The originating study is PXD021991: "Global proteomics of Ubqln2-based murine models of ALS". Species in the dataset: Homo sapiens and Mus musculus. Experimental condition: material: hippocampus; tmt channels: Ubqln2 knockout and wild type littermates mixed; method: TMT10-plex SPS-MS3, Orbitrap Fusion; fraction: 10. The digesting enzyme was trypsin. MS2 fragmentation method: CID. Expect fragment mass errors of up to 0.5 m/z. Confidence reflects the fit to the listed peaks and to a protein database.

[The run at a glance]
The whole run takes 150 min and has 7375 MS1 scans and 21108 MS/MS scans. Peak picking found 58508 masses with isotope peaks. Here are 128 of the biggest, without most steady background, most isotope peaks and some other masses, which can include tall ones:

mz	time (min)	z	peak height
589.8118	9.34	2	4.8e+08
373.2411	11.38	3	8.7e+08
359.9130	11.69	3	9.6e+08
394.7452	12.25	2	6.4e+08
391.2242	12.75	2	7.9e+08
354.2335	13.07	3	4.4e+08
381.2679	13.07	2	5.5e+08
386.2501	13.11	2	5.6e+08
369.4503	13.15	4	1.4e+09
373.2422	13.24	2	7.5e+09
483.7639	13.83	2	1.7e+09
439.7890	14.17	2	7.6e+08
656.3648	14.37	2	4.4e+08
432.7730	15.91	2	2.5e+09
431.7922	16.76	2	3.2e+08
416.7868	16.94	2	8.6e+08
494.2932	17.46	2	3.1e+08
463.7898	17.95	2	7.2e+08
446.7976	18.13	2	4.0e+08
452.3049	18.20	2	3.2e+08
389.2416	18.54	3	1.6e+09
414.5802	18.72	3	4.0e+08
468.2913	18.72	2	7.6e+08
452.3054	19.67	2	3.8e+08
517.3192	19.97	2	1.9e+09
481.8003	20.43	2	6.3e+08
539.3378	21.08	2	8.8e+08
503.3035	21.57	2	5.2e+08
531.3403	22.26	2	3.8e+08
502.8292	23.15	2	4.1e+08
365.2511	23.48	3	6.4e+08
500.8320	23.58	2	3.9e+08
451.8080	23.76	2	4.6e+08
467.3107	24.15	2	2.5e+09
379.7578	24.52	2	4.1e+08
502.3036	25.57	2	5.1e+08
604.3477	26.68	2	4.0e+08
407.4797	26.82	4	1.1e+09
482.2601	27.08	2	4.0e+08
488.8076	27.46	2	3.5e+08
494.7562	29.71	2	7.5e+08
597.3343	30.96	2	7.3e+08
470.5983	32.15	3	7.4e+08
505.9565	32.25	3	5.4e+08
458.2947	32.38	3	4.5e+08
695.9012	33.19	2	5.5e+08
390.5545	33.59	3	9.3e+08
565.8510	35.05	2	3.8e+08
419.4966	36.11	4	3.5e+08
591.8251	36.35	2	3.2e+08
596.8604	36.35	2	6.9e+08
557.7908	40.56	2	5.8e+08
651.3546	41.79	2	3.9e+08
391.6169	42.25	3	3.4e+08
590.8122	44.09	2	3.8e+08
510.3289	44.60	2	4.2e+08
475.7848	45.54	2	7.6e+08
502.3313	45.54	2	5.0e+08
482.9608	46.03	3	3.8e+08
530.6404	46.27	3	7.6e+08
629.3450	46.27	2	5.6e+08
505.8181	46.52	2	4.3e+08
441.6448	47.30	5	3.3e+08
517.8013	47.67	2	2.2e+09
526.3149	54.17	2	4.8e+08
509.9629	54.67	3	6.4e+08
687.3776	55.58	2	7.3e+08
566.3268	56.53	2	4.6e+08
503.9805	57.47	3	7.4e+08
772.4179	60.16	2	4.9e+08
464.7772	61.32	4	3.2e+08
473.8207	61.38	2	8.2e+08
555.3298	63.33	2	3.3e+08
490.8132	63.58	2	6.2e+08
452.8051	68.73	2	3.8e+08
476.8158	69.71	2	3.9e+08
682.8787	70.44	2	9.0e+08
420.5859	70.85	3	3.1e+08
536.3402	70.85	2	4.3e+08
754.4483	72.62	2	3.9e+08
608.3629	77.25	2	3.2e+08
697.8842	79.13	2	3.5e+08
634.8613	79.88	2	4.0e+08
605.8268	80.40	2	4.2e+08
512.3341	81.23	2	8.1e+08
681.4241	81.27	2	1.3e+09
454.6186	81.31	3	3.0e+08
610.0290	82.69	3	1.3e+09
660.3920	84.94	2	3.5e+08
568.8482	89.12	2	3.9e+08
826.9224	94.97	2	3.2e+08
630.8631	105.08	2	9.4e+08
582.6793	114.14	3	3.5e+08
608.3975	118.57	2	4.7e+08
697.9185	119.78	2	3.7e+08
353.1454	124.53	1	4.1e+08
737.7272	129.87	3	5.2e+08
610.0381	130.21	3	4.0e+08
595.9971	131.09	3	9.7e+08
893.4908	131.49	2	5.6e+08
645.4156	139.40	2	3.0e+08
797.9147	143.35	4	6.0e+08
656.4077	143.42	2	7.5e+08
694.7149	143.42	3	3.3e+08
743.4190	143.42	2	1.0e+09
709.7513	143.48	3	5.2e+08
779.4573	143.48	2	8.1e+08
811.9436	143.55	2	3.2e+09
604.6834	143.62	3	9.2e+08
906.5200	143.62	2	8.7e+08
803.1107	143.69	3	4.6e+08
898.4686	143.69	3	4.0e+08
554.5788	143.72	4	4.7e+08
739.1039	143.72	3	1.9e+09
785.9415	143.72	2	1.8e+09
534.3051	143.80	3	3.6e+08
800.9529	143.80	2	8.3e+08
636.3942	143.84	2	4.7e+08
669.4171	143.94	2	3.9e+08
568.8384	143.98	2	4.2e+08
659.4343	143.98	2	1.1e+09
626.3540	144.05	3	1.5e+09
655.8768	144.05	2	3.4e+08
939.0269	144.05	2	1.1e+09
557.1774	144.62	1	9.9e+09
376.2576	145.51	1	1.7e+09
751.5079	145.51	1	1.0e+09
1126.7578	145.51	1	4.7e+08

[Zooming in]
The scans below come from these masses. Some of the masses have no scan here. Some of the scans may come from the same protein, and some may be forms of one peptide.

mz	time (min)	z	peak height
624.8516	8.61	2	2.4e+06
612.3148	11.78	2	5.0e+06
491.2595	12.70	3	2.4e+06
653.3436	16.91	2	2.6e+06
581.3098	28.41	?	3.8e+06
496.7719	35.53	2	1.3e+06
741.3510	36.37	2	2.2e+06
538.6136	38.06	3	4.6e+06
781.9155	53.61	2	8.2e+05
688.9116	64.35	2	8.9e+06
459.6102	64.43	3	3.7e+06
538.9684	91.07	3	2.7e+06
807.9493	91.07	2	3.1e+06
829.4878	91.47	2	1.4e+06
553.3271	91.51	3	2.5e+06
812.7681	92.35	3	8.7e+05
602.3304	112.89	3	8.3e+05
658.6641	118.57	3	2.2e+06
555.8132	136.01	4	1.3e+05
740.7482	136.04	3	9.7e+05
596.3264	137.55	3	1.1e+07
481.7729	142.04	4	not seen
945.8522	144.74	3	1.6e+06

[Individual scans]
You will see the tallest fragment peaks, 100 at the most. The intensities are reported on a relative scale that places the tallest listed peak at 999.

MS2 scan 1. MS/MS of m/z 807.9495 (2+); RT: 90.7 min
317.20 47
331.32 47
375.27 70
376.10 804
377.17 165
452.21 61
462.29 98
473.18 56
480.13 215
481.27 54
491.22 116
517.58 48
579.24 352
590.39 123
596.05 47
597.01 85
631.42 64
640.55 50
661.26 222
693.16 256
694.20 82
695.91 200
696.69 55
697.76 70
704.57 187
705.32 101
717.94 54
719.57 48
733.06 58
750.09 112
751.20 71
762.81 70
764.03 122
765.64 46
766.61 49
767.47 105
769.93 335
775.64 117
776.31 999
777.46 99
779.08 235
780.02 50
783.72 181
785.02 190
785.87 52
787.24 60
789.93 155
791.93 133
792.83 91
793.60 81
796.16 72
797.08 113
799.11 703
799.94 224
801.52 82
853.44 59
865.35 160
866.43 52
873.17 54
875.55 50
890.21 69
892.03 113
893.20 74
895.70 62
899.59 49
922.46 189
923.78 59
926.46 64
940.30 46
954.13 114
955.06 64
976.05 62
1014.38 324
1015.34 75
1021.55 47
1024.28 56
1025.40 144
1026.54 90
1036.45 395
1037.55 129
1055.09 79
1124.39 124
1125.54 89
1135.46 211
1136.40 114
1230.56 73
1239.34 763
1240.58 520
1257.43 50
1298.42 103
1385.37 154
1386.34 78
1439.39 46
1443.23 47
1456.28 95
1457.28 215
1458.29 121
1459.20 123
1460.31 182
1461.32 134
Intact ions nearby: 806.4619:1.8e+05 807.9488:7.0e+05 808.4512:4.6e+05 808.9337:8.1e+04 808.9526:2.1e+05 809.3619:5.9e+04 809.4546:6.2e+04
Suggested sequence: [+229.1629]-SYVNGGFAVDK[+229.1629] (0.99)
Annotation: y1 376.10, y2 491.22, y4 661.26, y6 865.35, y7 922.46, y8 1036.45, y9 1135.46, y10 1298.42, b1 317.20, b2 480.13, b3 579.24, b4 693.16, b8 1025.40, b9 1124.39, b10 1239.34, y2-H2O 473.18, a2 452.21, prec-H2O++ 799.11, y1 isotope 377.17, b2 isotope 481.27, b4 isotope 694.20, y6 isotope 866.43, b8 isotope 1026.54, y8 isotope 1037.55, b9 isotope 1125.54, y9 isotope 1136.40

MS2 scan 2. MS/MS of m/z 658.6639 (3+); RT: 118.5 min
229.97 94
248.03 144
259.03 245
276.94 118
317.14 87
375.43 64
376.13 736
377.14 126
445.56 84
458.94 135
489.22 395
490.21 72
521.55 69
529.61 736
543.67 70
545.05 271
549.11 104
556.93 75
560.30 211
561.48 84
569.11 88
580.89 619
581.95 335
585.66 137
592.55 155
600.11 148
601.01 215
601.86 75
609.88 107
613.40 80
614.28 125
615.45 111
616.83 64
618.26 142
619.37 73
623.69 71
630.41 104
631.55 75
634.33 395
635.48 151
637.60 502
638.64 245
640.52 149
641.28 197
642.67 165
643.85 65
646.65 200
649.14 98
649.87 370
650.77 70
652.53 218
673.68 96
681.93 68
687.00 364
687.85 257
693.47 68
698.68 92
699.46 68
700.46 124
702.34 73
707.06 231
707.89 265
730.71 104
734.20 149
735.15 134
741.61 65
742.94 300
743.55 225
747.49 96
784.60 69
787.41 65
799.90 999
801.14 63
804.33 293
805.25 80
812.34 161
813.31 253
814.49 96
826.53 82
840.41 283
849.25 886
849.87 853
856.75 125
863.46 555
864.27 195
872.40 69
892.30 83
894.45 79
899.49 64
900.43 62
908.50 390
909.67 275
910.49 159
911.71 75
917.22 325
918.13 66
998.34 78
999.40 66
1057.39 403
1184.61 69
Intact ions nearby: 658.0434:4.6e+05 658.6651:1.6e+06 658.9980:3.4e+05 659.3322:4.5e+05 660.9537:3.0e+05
Suggested sequence: [+42.0106]-SM[+15.9949]PDAM[+15.9949]PLPGVGEELK[+229.1629] (0.99)
Annotation: y1 376.13, y2 489.22, y3 618.26, y5 804.33, y8 1057.39, y8++ 529.61, y10++ 634.33, y11++ 707.89, y14++ 849.25, b2 276.94, b6 707.06, b8 917.22, b12++ 614.28, b15++ 799.90, y5-NH3 787.41, b11++ or y9++ 585.66, b14-H2O++ or y12-H2O++ 734.20, y12++ or b14++ 743.55, prec-H2O+++ 652.53, y1 isotope 377.14, y2 isotope 490.21, y3 isotope 619.37, y5 isotope 805.25, b8 isotope 918.13

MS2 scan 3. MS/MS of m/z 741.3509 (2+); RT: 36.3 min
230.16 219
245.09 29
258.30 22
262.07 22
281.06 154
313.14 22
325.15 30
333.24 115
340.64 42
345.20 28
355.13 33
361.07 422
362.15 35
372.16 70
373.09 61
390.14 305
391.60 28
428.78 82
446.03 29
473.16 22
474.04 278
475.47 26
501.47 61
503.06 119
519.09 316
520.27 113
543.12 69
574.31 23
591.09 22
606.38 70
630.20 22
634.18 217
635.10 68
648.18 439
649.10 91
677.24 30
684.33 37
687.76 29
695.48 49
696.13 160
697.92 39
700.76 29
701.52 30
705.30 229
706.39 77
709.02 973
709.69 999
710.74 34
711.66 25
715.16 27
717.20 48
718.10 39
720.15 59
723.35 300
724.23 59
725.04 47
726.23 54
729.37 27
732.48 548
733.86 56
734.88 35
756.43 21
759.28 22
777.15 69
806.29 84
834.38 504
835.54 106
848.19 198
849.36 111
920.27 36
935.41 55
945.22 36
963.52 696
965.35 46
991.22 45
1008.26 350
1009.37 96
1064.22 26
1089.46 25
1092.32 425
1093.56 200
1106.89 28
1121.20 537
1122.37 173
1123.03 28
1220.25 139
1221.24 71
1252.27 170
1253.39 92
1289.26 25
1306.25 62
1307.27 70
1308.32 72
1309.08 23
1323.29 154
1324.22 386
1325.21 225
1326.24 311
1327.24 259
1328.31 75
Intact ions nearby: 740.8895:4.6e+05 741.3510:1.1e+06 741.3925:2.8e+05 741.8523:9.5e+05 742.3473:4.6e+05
Suggested sequence: [+229.1629]-MLC[+57.0215]AEEEQSR (0.99)
Annotation: y2 262.07, y3 390.14, y4 519.09, y5 648.18, y6 777.15, y7 848.19, y8 1008.26, y9 1121.20, b1 361.07, b2 474.04, b3 634.18, b4 705.30, b5 834.38, b7 1092.32, y3-H2O 372.16, y5-H2O 630.20, y6-H2O 759.28, y8-NH3 991.22, b6-H2O 945.22, a4 677.24, a5 806.29, prec-H2O++ 732.48, b1 isotope 362.15, y4 isotope 520.27, b3 isotope 635.10, y5 isotope 649.10, b4 isotope 706.39, b5 isotope 835.54, y7 isotope 849.36, y8 isotope 1009.37, y9 isotope 1122.37

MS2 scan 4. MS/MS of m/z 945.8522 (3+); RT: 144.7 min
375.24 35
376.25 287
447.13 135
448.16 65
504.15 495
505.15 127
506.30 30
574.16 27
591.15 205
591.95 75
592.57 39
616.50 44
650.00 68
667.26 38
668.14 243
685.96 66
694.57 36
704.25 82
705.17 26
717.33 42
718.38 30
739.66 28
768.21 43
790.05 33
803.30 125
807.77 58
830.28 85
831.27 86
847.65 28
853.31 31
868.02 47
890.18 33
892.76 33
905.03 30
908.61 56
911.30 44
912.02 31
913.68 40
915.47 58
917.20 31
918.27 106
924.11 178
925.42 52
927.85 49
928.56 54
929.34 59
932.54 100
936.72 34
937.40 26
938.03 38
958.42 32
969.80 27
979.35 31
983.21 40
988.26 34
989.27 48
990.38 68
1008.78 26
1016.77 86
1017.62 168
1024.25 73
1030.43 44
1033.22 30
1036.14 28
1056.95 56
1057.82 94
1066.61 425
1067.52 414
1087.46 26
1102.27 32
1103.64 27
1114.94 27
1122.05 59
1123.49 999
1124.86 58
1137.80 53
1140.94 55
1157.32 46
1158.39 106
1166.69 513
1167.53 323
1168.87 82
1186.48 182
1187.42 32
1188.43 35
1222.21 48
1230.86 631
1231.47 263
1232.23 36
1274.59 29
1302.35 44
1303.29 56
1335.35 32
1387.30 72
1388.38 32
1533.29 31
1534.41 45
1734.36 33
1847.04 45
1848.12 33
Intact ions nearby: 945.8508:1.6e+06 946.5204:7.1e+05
Suggested sequence: [+229.1629]-ESGDVLLSGADIFAELGEVISGAK[+229.1629] (0.99)
Annotation: y1 376.25, y2 447.13, y3 504.15, y4 591.15, y5 704.25, y6 803.30, y7 932.54, y10 1231.47, b5 717.33, b6 830.28, b8 1030.43, b9 1087.46, b10 1158.39, b16++ 924.11, b18++ 1016.77, b19++ 1066.61, b20++ 1123.49, b21++ 1166.69, b23++ 1230.86, y4-NH3 574.16, b7-H2O 925.42, b19-H2O++ or b19-NH3++ 1057.82, y3 isotope 505.15, y5 isotope 705.17

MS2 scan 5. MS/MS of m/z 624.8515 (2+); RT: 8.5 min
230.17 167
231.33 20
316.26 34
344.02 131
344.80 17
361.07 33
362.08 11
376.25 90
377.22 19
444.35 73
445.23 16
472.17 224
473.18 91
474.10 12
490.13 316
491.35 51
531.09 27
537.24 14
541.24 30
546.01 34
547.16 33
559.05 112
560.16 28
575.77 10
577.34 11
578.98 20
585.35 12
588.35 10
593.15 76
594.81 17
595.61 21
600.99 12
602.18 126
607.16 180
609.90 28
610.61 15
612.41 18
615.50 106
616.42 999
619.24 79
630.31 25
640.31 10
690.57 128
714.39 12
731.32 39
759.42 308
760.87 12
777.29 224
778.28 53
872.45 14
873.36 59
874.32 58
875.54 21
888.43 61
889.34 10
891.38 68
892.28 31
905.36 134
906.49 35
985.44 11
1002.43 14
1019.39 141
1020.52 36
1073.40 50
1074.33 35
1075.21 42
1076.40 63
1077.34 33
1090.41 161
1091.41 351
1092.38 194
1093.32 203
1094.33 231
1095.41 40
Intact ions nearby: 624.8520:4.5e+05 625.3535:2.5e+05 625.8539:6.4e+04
Suggested sequence: [+229.1629]-NQSAENK[+229.1629] (0.99)
Annotation: y1 376.25, y2 490.13, y3 619.24, y4 690.57, y5 777.29, y6 905.36, b1 344.02, b2 472.17, b3 559.05, b4 630.31, b5 759.42, b6 873.36, y6-NH3 888.43, b3-H2O 541.24, a3 531.09, a5 731.32, y3-NH3 or a4 602.18, prec-H2O++ 615.50, y1 isotope 377.22, b3 isotope 560.16, y5 isotope 778.28, y6-NH3 isotope 889.34, y6 isotope 906.49

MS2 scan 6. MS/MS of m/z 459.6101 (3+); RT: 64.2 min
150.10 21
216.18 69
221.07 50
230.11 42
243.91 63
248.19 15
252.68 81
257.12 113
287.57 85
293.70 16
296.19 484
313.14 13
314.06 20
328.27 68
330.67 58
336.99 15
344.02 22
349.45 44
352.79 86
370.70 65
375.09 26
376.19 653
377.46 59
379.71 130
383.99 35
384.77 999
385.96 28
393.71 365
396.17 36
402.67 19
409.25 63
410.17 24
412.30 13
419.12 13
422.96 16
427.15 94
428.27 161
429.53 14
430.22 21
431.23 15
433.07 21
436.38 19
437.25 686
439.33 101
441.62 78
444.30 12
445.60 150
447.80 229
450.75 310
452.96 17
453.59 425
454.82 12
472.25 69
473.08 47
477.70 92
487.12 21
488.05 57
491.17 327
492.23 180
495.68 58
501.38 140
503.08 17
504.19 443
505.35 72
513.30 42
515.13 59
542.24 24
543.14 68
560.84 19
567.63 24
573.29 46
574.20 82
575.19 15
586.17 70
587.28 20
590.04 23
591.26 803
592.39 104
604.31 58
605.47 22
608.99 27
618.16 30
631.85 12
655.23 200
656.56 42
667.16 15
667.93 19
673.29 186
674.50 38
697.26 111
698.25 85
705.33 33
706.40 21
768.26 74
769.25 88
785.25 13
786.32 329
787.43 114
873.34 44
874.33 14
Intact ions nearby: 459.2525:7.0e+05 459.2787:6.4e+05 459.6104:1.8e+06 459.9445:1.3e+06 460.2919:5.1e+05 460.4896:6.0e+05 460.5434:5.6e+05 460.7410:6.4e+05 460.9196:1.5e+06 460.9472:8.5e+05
Suggested sequence: [+229.1629]-DLQSISQK[+229.1629] (0.98)
Annotation: y1 376.19, y2 504.19, y2++ 252.68, y3 591.26, y3++ 296.19, y4++ 352.79, y5++ 396.17, b3 586.17, b4 673.29, b5 786.32, b5++ 393.71, b6 873.34, b6++ 437.25, b7++ 501.38, y3-H2O 573.29, y3-NH3 574.20, b4-H2O 655.23, b5-H2O++ 384.77, b6-H2O++ 428.27, a2 430.22, prec-H2O+++ 453.59, y2 isotope 505.35, y3-NH3 isotope 575.19, b3 isotope 587.28, y3 isotope 592.39, b5 isotope 787.43, b6 isotope 874.33

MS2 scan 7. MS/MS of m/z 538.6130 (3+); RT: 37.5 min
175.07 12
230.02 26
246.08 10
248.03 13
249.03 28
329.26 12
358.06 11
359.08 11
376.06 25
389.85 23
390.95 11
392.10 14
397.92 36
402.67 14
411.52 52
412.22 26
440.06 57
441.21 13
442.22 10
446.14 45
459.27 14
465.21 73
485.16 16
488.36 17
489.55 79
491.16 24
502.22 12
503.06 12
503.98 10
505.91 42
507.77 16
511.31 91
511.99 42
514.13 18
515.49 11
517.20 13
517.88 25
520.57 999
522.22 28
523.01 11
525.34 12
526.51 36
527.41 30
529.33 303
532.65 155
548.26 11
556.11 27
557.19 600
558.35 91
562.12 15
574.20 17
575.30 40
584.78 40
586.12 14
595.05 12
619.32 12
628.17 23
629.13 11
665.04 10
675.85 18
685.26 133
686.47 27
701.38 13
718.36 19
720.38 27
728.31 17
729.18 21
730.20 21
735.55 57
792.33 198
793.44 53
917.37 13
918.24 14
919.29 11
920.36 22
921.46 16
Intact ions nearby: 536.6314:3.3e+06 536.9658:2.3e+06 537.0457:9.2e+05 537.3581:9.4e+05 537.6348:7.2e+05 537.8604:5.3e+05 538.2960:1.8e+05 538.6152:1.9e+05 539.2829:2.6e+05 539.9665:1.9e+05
Suggested sequence: [+229.1629]-VIDQHGC[+57.0215]ESIAR (0.99)
Annotation: y4 446.14, y5 575.30, y7 792.33, y8++ 465.21, b3 557.19, b4 685.26, b7++ 520.57, b8++ 584.78, b9++ 628.17, b11++ 720.38, b7-H2O++ 511.31, y9++ or a3 529.33, prec-H2O+++ 532.65, b3 isotope 558.35, y7 isotope 793.44

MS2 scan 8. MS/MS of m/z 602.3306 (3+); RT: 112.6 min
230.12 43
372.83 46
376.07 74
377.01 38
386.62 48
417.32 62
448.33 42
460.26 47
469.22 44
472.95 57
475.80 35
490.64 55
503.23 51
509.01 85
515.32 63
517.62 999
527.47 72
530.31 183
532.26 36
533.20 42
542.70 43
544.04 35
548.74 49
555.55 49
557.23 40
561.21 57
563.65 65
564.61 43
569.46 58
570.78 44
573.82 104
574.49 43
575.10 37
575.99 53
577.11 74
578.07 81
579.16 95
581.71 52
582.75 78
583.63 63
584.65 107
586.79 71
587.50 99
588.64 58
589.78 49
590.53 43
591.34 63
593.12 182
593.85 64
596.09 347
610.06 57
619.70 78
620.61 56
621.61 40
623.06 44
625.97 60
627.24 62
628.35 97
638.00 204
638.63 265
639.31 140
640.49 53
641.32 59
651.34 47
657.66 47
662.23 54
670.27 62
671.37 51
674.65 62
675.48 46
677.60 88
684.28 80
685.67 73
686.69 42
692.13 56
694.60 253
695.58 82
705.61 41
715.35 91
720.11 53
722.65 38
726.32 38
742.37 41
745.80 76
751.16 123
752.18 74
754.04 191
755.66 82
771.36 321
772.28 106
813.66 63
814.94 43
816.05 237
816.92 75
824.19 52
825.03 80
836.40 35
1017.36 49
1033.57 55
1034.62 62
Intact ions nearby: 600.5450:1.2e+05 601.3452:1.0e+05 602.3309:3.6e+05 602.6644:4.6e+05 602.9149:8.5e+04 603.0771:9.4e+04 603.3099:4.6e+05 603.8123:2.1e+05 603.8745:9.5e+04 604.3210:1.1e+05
Suggested sequence: [+229.1629]-REQEFDLQLLER (0.99)
Annotation: y4 530.31, y6 771.36, y8 1033.57, b2 515.32, b8++ 638.63, b9++ 694.60, b10++ 751.16, b11++ 816.05, b6++ or y8++ 517.62, prec-H2O+++ 596.09

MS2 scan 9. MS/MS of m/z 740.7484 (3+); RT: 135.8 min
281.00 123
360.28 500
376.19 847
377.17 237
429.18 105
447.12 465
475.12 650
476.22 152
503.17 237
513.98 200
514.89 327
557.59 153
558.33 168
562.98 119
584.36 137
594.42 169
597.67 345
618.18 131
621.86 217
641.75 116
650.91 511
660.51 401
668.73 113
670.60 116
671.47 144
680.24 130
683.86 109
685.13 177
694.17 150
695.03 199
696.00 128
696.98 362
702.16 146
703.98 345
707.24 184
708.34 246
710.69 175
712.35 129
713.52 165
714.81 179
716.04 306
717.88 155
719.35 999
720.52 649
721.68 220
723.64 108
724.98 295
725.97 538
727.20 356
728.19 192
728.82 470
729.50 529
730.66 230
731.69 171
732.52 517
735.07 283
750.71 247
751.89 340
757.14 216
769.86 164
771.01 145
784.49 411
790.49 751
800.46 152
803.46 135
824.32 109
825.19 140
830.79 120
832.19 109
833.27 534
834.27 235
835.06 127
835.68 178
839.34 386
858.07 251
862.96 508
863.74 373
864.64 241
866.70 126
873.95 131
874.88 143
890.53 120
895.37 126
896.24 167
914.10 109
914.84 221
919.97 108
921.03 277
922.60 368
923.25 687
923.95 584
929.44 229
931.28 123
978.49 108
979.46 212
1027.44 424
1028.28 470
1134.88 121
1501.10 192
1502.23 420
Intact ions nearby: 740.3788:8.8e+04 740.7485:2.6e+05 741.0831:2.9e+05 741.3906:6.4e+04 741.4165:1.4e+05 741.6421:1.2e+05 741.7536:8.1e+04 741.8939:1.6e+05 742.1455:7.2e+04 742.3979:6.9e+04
Suggested sequence: [+229.1629]-QLLQTDVSQGSDPFVK[+229.1629] (0.99)
Annotation: y1 376.19, y2 475.12, y4 719.35, y4++ 360.28, y7 978.49, y9++ 597.67, b3 584.36, b4 712.35, b7 1027.44, b9++ 621.86, b12++ 751.89, b15++ 923.25, b15-H2O++ 914.10, y1 isotope 377.17, y2 isotope 476.22

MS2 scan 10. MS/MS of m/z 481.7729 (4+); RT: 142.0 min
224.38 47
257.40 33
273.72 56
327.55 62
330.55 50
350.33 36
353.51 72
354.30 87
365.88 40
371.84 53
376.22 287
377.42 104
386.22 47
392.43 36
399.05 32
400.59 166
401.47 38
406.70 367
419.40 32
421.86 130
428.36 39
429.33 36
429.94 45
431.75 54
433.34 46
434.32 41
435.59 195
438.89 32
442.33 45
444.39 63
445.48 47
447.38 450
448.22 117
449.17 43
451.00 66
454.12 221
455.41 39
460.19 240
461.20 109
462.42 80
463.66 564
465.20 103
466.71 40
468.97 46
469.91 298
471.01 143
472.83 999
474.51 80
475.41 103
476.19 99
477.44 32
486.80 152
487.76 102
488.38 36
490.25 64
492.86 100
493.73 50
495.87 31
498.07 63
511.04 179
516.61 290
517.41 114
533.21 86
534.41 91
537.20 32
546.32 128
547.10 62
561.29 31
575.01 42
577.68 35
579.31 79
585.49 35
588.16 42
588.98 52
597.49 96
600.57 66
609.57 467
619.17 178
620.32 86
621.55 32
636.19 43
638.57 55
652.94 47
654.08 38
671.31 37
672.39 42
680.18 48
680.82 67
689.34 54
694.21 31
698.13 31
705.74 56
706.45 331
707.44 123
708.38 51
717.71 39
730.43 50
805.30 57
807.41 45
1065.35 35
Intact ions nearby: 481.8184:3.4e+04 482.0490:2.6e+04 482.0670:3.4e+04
Suggested sequence: [+229.1629]-FLESPDFQPSVAK[+229.1629] with an M+1 precursor (0.99)
Annotation: y1 376.22, y2 447.38, y3 546.32, y5 730.43, y9++ 609.57, b2 490.25, b3 619.17, b4 706.45, b6++ 460.19, b7++ 533.21, b8++ 597.49, y2 isotope 448.22, b3 isotope 620.32, b4 isotope 707.44

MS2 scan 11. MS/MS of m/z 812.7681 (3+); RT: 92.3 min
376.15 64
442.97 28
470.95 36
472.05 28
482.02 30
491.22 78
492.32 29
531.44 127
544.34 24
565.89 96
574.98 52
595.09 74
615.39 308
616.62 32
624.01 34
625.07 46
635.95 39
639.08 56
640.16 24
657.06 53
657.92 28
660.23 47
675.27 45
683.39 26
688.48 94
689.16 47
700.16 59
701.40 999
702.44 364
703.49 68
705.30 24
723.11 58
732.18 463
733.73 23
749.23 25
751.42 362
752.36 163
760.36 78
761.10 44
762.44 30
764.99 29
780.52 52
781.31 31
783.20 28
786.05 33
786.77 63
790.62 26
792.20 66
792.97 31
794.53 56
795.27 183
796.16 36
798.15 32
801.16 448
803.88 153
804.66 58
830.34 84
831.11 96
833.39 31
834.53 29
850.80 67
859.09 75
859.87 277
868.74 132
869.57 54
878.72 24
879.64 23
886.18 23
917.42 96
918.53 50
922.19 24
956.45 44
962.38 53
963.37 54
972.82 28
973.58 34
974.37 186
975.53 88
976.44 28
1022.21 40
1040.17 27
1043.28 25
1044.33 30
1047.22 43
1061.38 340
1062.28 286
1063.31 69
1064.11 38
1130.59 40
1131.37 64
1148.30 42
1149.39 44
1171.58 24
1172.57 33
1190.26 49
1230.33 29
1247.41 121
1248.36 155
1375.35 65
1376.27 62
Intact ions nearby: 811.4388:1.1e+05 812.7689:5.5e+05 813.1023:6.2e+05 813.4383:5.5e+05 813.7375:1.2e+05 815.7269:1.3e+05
Suggested sequence: [+229.1629]-NVTSTTEVSVQSGSEPLDK[+229.1629] (0.99)
Annotation: y1 376.15, y2 491.22, y4 701.40, y5 830.34, y6 917.42, y7 974.37, b6 833.39, b7 962.38, b9 1148.30, b10 1247.41, b14++ 803.88, b15++ 868.74, b9-H2O++ 565.89, b10-H2O++ 615.39, b13-H2O++ 751.42, y8++ or b8++ 531.44, y11++ or b11++ 688.48, b5 or b12++ 732.18, b14-H2O++ or b14-NH3++ 795.27, b15-H2O++ or b15-NH3++ 859.87, y8 or b8 1061.38, y2 isotope 492.32, y4 isotope 702.44, y6 isotope 918.53, y7 isotope 975.53

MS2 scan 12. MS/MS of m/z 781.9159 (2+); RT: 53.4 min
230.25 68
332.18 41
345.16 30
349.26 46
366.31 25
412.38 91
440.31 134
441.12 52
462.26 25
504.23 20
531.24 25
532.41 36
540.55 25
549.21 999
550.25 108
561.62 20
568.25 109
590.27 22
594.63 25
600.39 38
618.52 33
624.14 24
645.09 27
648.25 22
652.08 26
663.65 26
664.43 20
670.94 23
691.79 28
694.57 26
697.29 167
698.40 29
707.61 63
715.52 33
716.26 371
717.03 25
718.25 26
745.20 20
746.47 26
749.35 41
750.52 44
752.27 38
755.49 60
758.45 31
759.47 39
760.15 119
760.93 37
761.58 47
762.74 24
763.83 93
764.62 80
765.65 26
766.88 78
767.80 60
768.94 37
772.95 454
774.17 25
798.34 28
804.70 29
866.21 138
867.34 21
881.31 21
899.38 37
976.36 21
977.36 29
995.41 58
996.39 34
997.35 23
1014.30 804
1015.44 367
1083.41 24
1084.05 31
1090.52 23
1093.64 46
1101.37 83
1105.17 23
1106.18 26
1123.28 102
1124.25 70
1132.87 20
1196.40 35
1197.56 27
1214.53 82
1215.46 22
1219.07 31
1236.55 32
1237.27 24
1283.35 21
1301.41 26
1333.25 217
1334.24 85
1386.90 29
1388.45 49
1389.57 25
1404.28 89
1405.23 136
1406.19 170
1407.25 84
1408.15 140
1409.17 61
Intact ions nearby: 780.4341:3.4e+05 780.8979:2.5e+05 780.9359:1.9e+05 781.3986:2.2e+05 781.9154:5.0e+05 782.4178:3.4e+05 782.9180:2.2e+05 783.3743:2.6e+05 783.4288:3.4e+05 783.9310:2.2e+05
Suggested sequence: [+229.1629]-PIQETTDSISSR (0.99)
Annotation: y3 349.26, y4 462.26, y5 549.21, y8 866.21, y9 995.41, y10 1123.28, y11 1236.55, b2 440.31, b3 568.25, b4 697.29, b5 798.34, b6 899.38, b7 1014.30, b8 1101.37, b9 1214.53, b11 1388.45, y5-H2O 531.24, y9-H2O 977.36, b6-H2O 881.31, b8-H2O 1083.41, a2 412.38, prec-H2O++ 772.95, b2 isotope 441.12, b4 isotope 698.40, y8 isotope 867.34, b7 isotope 1015.44, y10 isotope 1124.25, b9 isotope 1215.46, b11 isotope 1389.57

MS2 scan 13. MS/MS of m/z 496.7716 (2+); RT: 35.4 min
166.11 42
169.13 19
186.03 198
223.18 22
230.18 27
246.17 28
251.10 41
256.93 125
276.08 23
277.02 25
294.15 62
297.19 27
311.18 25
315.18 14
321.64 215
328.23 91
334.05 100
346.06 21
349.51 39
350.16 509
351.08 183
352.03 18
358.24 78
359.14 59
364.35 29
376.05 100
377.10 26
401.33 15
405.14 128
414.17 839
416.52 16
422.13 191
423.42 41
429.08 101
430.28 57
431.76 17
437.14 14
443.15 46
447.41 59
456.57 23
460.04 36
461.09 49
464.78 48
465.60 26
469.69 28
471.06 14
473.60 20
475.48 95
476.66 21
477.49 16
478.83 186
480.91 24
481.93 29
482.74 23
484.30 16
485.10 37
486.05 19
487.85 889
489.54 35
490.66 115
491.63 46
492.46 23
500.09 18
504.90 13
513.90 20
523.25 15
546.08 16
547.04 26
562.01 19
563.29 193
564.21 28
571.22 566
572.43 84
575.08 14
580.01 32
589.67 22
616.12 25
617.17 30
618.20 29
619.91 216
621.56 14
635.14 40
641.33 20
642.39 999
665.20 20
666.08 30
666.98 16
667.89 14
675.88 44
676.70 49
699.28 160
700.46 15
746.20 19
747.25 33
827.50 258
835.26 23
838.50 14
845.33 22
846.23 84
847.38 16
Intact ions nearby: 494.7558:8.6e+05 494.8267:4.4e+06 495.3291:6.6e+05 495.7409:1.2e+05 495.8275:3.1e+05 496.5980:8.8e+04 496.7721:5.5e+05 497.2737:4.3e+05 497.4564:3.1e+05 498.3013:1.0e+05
Suggested sequence: [+229.1629]-QAAAAGQF (0.99)
Annotation: y1 166.11, y2 294.15, y4 422.13, b1 358.24, b2 429.08, b4 571.22, b5 642.39, b6 699.28, b7 827.50, y2-H2O 276.08, y2-NH3 277.02, y3-NH3 334.05, y4-NH3 405.14, prec-H2O++ 487.85, b6 isotope 700.46

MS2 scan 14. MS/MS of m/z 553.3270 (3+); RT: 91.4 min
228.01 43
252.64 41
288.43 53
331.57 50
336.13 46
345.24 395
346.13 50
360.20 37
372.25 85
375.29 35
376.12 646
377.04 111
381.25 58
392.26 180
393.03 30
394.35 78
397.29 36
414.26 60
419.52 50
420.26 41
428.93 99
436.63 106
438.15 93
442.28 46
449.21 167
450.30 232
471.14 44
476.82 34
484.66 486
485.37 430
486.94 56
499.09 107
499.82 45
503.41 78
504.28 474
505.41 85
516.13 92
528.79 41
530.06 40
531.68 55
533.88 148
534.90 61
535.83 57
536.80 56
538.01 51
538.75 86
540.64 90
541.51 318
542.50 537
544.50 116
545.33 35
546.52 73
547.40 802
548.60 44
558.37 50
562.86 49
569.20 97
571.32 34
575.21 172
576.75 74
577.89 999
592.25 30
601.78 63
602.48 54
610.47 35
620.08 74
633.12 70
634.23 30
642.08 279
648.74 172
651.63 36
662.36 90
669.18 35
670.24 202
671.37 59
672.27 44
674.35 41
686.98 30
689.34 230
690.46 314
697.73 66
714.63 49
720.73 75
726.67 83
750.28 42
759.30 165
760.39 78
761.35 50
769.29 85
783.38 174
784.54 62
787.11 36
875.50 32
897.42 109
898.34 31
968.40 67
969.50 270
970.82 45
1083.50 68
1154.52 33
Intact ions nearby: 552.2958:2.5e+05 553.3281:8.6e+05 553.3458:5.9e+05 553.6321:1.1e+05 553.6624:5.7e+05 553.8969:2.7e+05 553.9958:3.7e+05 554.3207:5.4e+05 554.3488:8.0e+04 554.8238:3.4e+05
Suggested sequence: [+229.1629]-NINVLNADAQK[+229.1629] (0.99)
Annotation: y1 376.12, y2 504.28, y3 575.21, y4 690.46, y5++ 381.25, y6 875.50, y6++ 438.15, y8++ 544.50, b3 571.32, b4 670.24, b5 783.38, b5++ 392.26, b6 897.42, b6++ 449.21, b7 968.40, b7++ 484.66, b8 1083.50, b8++ 542.50, b9 1154.52, b9++ 577.89, b10++ 642.08, y5-H2O++ 372.25, y10-H2O++ 648.74, prec-H2O+++ 547.40, y1 isotope 377.04, y2 isotope 505.41, b4 isotope 671.37, b5 isotope 784.54, b6 isotope 898.34

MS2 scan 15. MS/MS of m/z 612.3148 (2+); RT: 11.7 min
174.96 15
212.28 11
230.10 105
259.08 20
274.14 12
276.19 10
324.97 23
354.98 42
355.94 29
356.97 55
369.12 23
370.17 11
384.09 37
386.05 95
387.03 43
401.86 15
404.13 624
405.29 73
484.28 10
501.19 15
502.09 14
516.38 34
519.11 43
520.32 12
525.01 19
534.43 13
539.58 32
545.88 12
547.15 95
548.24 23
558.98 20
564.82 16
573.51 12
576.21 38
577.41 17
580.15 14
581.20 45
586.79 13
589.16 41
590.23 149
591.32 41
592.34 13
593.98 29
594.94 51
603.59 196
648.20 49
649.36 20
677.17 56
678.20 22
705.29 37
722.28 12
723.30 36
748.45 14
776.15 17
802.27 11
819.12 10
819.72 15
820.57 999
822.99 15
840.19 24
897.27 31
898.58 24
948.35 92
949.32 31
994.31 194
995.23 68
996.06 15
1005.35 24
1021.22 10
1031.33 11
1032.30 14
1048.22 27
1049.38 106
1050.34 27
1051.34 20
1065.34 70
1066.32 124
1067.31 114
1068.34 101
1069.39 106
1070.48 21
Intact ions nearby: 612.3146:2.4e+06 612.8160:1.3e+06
Suggested sequence: [+229.1629]-PGYTGDQTR (0.99)
Annotation: y3 404.13, y5 576.21, y6 677.17, y7 840.19, y8 897.27, b2 384.09, b3 547.15, b4 648.20, b5 705.29, b7 948.35, b8 1049.38, y2-NH3 259.08, y3-H2O 386.05, y3 isotope 405.29, b3 isotope 548.24, b4 isotope 649.36, y6 isotope 678.20, b7 isotope 949.32, b8 isotope 1050.34

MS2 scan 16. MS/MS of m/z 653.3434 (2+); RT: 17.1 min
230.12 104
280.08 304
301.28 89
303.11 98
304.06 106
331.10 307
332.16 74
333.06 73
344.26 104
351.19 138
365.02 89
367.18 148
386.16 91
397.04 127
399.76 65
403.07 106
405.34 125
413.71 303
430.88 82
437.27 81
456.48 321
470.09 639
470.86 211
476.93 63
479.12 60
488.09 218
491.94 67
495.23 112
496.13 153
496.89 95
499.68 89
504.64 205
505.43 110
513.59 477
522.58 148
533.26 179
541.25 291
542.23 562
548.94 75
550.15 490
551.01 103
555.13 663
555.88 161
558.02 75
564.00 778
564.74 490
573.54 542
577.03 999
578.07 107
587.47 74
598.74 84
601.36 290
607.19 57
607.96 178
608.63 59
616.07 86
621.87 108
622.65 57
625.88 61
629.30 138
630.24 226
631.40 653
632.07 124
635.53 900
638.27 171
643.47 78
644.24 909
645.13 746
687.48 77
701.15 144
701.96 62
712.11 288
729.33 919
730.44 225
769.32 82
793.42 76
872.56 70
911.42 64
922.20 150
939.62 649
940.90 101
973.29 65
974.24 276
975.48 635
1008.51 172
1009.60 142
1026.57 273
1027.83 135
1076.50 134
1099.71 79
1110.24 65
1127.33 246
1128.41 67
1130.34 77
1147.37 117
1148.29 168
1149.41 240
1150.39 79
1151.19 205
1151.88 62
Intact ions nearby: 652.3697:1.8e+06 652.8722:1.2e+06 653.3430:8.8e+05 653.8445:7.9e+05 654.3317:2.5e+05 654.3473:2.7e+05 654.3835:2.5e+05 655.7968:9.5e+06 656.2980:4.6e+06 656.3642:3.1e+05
Suggested sequence: [+229.1629]-RTNQPLSTC[+57.0215] (0.99)
Annotation: y2 280.08, y3 367.18, b1 386.16, b3 601.36, b4 729.33, b5++ 413.71, b6 939.62, b7 1026.57, b7-H2O 1008.51, a8 1099.71, prec-H2O++ 644.24, b4 isotope 730.44

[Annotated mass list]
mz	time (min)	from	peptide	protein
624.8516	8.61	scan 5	[+229.1629]-NQSAENK[+229.1629]	Abhd16a
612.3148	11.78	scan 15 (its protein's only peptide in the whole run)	[+229.1629]-PGYTGDQTR	Thbs4 (rests on one peptide)
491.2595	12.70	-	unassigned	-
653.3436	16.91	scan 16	[+229.1629]-RTNQPLSTC[+57.0215]	Hars1
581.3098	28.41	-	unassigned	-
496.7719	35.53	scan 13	[+229.1629]-QAAAAGQF	Tigar
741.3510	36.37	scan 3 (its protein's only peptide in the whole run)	[+229.1629]-MLC[+57.0215]AEEEQSR	Grb14 (rests on one peptide)
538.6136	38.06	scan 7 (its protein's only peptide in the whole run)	[+229.1629]-VIDQHGC[+57.0215]ESIAR	Rilpl1 (rests on one peptide)
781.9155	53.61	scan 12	[+229.1629]-PIQETTDSISSR	Macf1
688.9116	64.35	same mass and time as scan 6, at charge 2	[+229.1629]-DLQSISQK[+229.1629]	Macf1
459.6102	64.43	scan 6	[+229.1629]-DLQSISQK[+229.1629]	Macf1
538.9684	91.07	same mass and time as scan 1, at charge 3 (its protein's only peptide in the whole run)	[+229.1629]-SYVNGGFAVDK[+229.1629]	Slc1a1 (rests on one peptide)
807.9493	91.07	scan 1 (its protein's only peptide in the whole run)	[+229.1629]-SYVNGGFAVDK[+229.1629]	Slc1a1 (rests on one peptide)
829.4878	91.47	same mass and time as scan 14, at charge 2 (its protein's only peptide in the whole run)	[+229.1629]-NINVLNADAQK[+229.1629]	Golm1 (rests on one peptide)
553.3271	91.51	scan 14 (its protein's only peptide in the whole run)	[+229.1629]-NINVLNADAQK[+229.1629]	Golm1 (rests on one peptide)
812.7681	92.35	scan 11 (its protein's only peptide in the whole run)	[+229.1629]-NVTSTTEVSVQSGSEPLDK[+229.1629]	Wnk3 (rests on one peptide)
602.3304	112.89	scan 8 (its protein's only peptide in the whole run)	[+229.1629]-REQEFDLQLLER	Plekha7 (or a close relative) (rests on one peptide)
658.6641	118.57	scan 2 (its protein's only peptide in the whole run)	[+42.0106]-SM[+15.9949]PDAM[+15.9949]PLPGVGEELK[+229.1629]	Ahcyl1 (rests on one peptide)
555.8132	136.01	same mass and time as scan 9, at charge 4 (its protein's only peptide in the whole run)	[+229.1629]-QLLQTDVSQGSDPFVK[+229.1629]	Syt17 (rests on one peptide)
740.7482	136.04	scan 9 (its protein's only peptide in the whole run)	[+229.1629]-QLLQTDVSQGSDPFVK[+229.1629]	Syt17 (rests on one peptide)
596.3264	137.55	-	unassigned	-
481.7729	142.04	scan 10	[+229.1629]-FLESPDFQPSVAK[+229.1629] with an M+1 precursor	Ppp2r5b
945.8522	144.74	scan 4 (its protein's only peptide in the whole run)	[+229.1629]-ESGDVLLSGADIFAELGEVISGAK[+229.1629]	Crym (rests on one peptide)

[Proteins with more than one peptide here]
- Scans 6 and 12: 2 peptides of Microtubule-actin cross-linking factor 1, isoforms 1/2/3/4 (Macf1, Q9QXZ0). These scans cover residues 4043-4054 and 4620-4627 of its 7354 residues.